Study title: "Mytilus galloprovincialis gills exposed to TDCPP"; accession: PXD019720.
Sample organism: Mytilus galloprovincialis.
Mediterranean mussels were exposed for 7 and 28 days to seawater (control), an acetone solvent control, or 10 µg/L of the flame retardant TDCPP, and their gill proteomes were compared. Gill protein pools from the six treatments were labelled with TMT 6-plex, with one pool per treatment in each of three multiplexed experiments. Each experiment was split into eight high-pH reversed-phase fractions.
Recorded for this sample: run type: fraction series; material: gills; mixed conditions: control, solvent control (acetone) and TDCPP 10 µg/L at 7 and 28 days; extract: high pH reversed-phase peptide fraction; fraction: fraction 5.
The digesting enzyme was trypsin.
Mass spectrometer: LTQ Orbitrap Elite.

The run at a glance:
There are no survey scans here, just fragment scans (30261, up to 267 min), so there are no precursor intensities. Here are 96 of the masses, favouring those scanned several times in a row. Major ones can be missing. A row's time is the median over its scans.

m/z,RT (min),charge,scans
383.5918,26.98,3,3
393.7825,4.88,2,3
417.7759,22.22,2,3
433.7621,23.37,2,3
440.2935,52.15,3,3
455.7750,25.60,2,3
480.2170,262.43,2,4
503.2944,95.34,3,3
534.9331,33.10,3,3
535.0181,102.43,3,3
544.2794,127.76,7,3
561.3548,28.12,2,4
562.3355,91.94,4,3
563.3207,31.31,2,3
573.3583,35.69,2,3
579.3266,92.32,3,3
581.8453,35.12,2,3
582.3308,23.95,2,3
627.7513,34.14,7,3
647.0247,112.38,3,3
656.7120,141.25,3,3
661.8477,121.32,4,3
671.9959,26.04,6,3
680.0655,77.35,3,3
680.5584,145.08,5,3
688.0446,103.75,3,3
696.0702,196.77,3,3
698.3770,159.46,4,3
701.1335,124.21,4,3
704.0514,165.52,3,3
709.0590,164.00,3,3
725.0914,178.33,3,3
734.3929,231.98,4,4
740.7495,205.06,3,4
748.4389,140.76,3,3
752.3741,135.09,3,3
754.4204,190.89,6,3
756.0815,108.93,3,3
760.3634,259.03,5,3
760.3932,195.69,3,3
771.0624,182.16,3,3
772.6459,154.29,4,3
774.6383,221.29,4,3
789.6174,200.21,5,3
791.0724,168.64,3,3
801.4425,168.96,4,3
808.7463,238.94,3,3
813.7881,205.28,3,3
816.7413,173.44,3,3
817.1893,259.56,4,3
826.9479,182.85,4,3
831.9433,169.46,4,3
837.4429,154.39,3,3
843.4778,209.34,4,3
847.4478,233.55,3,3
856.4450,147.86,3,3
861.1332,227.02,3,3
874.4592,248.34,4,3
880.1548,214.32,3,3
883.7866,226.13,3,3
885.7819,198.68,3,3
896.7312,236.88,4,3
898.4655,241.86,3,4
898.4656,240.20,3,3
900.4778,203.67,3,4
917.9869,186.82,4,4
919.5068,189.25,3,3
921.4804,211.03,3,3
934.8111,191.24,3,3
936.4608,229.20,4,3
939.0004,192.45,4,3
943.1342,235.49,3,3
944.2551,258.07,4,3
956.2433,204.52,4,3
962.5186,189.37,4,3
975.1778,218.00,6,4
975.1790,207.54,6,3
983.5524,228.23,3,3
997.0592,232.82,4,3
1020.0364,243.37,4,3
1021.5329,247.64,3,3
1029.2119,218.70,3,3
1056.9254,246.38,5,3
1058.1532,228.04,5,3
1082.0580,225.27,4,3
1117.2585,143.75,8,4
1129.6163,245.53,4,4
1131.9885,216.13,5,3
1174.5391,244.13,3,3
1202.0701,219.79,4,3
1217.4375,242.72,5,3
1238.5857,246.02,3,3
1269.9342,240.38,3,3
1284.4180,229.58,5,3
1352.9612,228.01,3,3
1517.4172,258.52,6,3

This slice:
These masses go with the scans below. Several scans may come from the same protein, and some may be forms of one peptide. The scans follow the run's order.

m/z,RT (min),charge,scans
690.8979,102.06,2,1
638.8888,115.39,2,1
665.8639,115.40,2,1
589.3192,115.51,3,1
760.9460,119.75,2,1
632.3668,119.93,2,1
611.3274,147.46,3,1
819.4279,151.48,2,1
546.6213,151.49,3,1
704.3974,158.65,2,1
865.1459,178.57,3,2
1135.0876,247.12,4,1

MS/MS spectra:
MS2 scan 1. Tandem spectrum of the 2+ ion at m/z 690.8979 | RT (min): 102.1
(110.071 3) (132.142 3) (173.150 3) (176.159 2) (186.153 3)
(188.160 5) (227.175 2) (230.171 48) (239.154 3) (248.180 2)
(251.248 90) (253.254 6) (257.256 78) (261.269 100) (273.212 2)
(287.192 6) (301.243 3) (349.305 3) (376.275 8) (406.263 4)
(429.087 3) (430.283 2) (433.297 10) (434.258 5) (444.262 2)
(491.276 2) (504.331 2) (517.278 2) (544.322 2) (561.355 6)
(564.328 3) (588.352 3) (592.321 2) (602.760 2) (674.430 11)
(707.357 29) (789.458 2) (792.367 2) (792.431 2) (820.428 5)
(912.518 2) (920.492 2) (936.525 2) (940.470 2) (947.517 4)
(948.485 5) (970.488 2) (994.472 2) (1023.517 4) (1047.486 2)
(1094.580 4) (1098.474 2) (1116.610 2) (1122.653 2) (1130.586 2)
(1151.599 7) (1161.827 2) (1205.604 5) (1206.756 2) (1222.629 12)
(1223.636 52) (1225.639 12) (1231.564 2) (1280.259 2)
Assignment: (tmt)-GFGTDLQGK(tmt)
Match probability: 99%
Labelled peaks:
376.275  y1
433.297  y2
561.355  y3
674.430  y4
789.458  y5
947.517  y7
1094.580  y8
287.192  b1
434.258  b2
491.276  b3
592.321  b4
707.357  b5
820.428  b6
948.485  b7
544.322  y3-NH3
406.263  a2
564.328  a4
792.431  a6
920.492  a7

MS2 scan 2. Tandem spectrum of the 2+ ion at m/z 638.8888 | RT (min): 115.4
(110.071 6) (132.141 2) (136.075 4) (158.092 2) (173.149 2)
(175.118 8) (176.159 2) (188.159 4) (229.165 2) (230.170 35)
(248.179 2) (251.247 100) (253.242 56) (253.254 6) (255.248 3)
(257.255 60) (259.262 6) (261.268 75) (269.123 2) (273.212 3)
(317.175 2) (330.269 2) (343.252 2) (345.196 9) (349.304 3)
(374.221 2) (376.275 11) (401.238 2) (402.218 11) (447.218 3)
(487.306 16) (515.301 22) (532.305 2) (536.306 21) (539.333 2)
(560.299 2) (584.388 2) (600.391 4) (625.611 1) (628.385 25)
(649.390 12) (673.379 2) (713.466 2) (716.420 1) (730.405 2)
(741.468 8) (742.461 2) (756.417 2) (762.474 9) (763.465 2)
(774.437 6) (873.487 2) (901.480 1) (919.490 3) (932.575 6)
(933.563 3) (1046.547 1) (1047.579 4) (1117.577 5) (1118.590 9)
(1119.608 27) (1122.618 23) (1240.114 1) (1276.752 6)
Assignment: (tmt)-N(deam)GILIC(cam)K(tmt)
Match probability: 99%
Labelled peaks:
376.275  y1
536.306  y2
649.390  y3
762.474  y4
932.575  y6
345.196  b1
402.218  b2
515.301  b3
628.385  b4
741.468  b5
374.221  a2
487.306  a3
600.391  a4
230.170  whole tag

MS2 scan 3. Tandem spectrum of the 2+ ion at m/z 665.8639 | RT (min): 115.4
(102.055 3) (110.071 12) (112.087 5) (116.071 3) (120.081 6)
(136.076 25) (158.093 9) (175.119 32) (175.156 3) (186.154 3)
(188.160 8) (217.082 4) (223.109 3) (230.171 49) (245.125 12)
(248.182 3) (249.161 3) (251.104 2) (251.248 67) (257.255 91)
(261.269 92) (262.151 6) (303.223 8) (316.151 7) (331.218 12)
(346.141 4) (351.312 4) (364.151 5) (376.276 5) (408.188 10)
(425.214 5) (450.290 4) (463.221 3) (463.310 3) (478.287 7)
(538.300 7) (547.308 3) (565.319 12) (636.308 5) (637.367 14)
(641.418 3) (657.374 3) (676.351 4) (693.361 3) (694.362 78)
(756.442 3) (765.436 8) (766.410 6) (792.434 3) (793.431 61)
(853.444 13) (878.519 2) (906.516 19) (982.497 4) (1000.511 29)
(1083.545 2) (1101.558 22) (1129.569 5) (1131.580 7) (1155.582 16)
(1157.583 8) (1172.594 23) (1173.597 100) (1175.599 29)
Assignment: (tmt)-TFSEVIYSR
Match probability: 99%
Labelled peaks:
175.119  y1
262.151  y2
425.214  y3
538.300  y4
637.367  y5
766.410  y6
853.444  y7
1000.511  y8
331.218  b1
478.287  b2
565.319  b3
694.362  b4
793.431  b5
906.516  b6
158.093  y1-NH3
245.125  y2-NH3
408.188  y3-NH3
982.497  y8-H2O
547.308  b3-H2O
676.351  b4-H2O
303.223  a1
450.290  a2
765.436  a5
878.519  a6
316.151  int. SEV
346.141  int. FSE-H2O
364.151  int. FSE
463.221  int. FSEV
102.055  imm. E
112.087  imm. R-NH3
120.081  imm. F
136.076  imm. Y
230.171  whole tag

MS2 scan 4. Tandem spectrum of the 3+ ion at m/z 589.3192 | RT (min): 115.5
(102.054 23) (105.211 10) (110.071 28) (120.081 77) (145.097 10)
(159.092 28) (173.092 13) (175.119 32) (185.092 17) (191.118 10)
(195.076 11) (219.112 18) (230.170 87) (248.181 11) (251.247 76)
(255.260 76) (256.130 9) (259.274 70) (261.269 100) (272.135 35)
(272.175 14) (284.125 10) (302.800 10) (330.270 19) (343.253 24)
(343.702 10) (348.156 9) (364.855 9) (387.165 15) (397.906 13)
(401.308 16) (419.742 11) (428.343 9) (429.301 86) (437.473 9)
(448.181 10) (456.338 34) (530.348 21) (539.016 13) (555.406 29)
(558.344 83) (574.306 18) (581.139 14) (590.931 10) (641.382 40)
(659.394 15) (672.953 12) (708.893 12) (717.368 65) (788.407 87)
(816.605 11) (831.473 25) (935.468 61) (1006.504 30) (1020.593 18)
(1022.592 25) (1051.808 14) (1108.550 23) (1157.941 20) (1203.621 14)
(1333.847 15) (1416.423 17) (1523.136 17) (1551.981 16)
Assignment: K(tmt)AETTAFAEWINR
Match probability: 98%
Labelled peaks:
175.119  y1
717.368  y5
788.407  y6
935.468  y7
1006.504  y8
429.301  b2
558.344  b3
659.394  b4
831.473  b6
272.135  y2-NH3
641.382  b4-H2O
330.270  a1
401.308  a2
530.348  a3
145.097  int. TA-CO
173.092  int. TA
191.118  int. AF-CO
219.112  int. AF
348.156  int. FAE
387.165  int. AEW
102.054  imm. E
120.081  imm. F
159.092  imm. W
230.170  whole tag

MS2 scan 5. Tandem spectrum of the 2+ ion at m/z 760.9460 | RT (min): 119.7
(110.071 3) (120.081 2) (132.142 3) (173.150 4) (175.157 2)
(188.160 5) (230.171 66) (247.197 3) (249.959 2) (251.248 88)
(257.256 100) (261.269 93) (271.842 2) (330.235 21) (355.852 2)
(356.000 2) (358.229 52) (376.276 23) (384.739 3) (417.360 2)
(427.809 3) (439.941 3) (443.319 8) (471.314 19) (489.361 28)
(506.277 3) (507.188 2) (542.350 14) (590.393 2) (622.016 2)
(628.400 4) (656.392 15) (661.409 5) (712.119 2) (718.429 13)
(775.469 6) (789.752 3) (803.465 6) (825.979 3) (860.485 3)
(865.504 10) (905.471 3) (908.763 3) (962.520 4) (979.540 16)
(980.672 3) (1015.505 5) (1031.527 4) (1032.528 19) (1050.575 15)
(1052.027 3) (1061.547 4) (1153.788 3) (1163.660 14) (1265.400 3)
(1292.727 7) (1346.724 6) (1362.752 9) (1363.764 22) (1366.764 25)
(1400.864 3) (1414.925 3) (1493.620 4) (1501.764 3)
Assignment: (tmt)-QIANFGGDIK(tmt)
Match probability: 99%
Labelled peaks:
376.276  y1
489.361  y2
661.409  y4
718.429  y5
865.504  y6
979.540  y7
1050.575  y8
1163.660  y9
358.229  b1
471.314  b2
542.350  b3
656.392  b4
803.465  b5
860.485  b6
1032.528  b8
962.520  y7-NH3
1015.505  b8-NH3
330.235  a1
443.319  a2
628.400  a4
775.469  a5
120.081  imm. F
230.171  whole tag

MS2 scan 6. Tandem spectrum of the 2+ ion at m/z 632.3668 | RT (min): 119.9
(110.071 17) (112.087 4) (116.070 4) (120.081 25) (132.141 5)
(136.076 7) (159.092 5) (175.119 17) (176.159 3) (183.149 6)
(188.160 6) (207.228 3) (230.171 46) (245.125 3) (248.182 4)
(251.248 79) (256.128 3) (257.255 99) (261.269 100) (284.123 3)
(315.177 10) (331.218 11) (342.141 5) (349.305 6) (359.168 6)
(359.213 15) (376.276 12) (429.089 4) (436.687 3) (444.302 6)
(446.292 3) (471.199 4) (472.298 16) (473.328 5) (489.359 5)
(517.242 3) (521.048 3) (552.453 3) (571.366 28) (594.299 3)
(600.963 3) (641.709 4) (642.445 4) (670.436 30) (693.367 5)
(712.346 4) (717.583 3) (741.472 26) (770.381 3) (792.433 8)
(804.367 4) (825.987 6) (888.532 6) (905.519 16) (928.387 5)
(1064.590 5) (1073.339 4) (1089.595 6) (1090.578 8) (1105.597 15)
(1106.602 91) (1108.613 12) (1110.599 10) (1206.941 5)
Assignment: (tmt)-ELVVAFNSR
Match probability: 99%
Labelled peaks:
175.119  y1
594.299  y5
693.367  y6
792.433  y7
905.519  y8
359.213  b1
472.298  b2
571.366  b3
670.436  b4
741.472  b5
888.532  b6
245.125  y2-NH3
359.168  y3-NH3
331.218  a1
444.302  a2
112.087  imm. R-NH3
120.081  imm. F
230.171  whole tag

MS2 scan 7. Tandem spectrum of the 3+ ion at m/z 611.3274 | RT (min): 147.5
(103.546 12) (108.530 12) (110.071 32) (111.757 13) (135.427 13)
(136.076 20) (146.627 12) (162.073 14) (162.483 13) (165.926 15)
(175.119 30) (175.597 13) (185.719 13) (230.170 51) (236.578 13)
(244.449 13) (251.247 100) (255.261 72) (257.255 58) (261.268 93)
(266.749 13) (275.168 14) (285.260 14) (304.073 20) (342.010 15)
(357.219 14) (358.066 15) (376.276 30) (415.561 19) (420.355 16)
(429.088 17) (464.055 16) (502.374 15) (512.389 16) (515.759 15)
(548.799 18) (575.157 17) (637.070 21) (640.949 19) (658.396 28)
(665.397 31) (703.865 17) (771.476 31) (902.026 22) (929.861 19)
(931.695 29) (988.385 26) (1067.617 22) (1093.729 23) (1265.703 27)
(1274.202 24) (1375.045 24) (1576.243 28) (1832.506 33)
Assignment: no confident match

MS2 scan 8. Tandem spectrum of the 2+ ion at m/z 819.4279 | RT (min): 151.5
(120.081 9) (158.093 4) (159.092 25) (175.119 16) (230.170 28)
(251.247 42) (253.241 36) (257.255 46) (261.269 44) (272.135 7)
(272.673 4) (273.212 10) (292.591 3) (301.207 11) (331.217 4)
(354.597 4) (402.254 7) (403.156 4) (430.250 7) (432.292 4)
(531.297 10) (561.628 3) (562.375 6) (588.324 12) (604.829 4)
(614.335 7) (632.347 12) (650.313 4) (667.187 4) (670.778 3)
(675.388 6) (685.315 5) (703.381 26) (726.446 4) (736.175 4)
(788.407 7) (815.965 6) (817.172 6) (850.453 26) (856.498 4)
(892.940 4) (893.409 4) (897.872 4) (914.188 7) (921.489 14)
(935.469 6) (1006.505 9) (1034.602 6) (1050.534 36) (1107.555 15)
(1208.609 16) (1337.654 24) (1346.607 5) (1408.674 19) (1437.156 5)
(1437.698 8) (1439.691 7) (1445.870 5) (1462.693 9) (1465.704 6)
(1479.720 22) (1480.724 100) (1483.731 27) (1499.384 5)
Relative to scan 4, the neutral mass is about 128.09 Da lighter. The peaks in common include that scan's y1, y6, y7 and y8. Shifted by that mass: that scan's b2 to 301.207 (b1 here), b3 to 430.250 (b2 here), b4 to 531.297 (b3 here), b6 to 703.381 (b5 here).
Assignment: (tmt)-AETTAFAEWINR
Match probability: 99%
Labelled peaks:
175.119  y1
588.324  y4
788.407  y6
935.469  y7
1006.505  y8
1107.555  y9
1208.609  y10
1337.654  y11
301.207  b1
430.250  b2
531.297  b3
632.347  b4
703.381  b5
850.453  b6
921.489  b7
1050.534  b8
158.093  y1-NH3
272.135  y2-NH3
614.335  b4-H2O
273.212  a1
402.254  a2
675.388  a5
120.081  imm. F
159.092  imm. W
230.170  whole tag

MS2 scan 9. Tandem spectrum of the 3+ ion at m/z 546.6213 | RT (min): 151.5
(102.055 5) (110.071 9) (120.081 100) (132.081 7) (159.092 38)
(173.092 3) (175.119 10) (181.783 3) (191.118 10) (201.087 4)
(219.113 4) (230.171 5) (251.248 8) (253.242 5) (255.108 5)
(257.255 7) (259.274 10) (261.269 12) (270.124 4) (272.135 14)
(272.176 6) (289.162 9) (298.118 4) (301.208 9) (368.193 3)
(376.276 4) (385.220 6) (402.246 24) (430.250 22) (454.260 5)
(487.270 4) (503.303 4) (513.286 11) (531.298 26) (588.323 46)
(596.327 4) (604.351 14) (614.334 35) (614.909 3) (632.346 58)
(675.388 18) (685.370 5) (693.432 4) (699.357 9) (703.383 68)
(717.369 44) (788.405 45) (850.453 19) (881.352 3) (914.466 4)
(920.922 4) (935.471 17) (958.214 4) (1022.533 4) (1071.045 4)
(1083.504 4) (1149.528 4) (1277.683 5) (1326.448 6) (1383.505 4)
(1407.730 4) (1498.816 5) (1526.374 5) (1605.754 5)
Same neutral mass as scan 8, in a different charge state and at about the same time. Shared peaks include scan 8's b3, b4, b5, b6, y1, y4, y6 and y7.
Assignment: (tmt)-AETTAFAEWINR
Match probability: 99%
Labelled peaks:
175.119  y1
289.162  y2
402.246  y3
588.323  y4
717.369  y5
788.405  y6
935.471  y7
301.208  b1
430.250  b2
531.298  b3
632.346  b4
703.383  b5
850.453  b6
272.135  y2-NH3
385.220  y3-NH3
699.357  y5-H2O
513.286  b3-H2O
614.334  b4-H2O
685.370  b5-H2O
503.303  a3
604.351  a4
675.388  a5
173.092  int. TA
191.118  int. AF-CO
201.087  int. AE
219.113  int. AF
102.055  imm. E
120.081  imm. F
159.092  imm. W
230.171  whole tag

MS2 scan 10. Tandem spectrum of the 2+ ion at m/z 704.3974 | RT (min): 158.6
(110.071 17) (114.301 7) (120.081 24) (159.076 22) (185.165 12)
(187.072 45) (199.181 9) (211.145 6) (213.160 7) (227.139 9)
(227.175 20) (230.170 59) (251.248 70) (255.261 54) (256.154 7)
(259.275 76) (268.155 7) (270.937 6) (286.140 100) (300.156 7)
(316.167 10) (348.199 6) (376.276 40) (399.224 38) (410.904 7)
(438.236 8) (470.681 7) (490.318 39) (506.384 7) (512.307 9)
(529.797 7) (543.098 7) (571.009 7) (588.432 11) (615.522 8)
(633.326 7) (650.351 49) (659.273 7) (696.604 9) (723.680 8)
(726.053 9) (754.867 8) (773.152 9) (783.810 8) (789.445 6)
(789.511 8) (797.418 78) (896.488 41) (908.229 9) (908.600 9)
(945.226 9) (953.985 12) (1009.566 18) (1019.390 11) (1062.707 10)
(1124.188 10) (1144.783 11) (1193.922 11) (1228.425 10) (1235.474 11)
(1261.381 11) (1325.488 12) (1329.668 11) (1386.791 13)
Assignment: DAVLLVFC(cam)NK(tmt)
Match probability: 99%
Labelled peaks:
376.276  y1
490.318  y2
650.351  y3
797.418  y4
896.488  y5
1009.566  y6
187.072  b2
286.140  b3
399.224  b4
512.307  b5
633.326  y3-NH3
159.076  a2
185.165  int. VL-CO
199.181  int. LL-CO
213.160  int. VL
227.175  int. LL
120.081  imm. F
230.170  whole tag

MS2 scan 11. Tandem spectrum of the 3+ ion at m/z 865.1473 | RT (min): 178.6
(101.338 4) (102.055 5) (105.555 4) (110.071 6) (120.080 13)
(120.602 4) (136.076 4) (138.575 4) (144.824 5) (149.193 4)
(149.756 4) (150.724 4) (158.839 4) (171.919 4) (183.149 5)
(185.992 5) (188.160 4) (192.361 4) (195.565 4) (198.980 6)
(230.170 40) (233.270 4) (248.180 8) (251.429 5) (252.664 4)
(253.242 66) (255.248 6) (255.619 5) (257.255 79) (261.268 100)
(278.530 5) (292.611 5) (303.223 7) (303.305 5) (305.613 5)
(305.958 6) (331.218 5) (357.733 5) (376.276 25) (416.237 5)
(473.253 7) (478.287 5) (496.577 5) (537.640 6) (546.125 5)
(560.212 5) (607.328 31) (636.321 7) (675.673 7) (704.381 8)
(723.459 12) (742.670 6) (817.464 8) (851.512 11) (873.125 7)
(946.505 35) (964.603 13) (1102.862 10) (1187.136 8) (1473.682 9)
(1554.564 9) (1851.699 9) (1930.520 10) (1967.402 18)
Assignment: (tmt)-TFEPLEPVRDTDIQSFLK(tmt)
Match probability: 99%
Labelled peaks:
376.276  y1
723.459  y4
851.512  y5
964.603  y6
331.218  b1
478.287  b2
607.328  b3
704.381  b4
817.464  b5
946.505  b6
303.223  a1
102.055  imm. E
120.080  imm. F
230.170  whole tag

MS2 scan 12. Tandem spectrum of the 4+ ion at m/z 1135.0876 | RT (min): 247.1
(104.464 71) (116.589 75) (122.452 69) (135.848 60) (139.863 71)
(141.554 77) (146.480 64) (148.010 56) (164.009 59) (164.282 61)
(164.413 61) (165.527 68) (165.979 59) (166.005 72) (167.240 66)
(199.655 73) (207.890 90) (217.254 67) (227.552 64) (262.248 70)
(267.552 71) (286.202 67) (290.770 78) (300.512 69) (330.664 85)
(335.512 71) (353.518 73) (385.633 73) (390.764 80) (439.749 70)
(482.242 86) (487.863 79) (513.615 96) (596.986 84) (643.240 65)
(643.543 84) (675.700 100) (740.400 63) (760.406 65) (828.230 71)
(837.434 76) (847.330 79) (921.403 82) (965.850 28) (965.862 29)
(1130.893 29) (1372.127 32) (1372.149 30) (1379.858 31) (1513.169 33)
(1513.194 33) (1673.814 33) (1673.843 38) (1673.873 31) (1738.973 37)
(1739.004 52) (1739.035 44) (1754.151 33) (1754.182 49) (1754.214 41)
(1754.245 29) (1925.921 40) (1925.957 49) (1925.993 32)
Assignment: unassigned

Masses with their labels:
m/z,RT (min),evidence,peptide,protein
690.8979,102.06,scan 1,(tmt)-GFGTDLQGK(tmt),Tyrosine-protein kinase (A0A8B6GCL8)
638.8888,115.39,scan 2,(tmt)-N(deam)GILIC(cam)K(tmt),Plastin-3 (A0A8B6C763)
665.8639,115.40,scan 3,(tmt)-TFSEVIYSR,Transglutaminase 1 (A0A8B6CK43)
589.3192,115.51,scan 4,K(tmt)AETTAFAEWINR,Plastin-3 (A0A8B6C763)
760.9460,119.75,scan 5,(tmt)-QIANFGGDIK(tmt),Plastin-3 (A0A8B6C763)
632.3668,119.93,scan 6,(tmt)-ELVVAFNSR,Transglutaminase 1 (A0A8B6CK43)
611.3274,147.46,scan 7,unassigned,-
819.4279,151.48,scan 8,(tmt)-AETTAFAEWINR,Plastin-3 (A0A8B6C763)
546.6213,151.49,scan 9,(tmt)-AETTAFAEWINR,Plastin-3 (A0A8B6C763)
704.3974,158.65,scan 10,DAVLLVFC(cam)NK(tmt),ADP-ribosylation factor (A0A8B6D2T4)
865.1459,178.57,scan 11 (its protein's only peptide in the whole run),(tmt)-TFEPLEPVRDTDIQSFLK(tmt),Nuclear pore complex protein Nup93 (A0A8B6HF92) (rests on one peptide)
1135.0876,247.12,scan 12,unassigned,-

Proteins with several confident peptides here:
- Scans 2, 4, 5, 8 and 9: 4 peptides of Plastin-3 (MGAL_10B016256, A0A8B6C763). These scans cover residues 120-132, 159-165 and 287-296 of its 623 residues.
- Scans 3 and 6: 2 peptides of Transglutaminase 1 (MGAL_10B017019, A0A8B6CK43). These scans cover residues 31-39 and 665-673 of its 688 residues.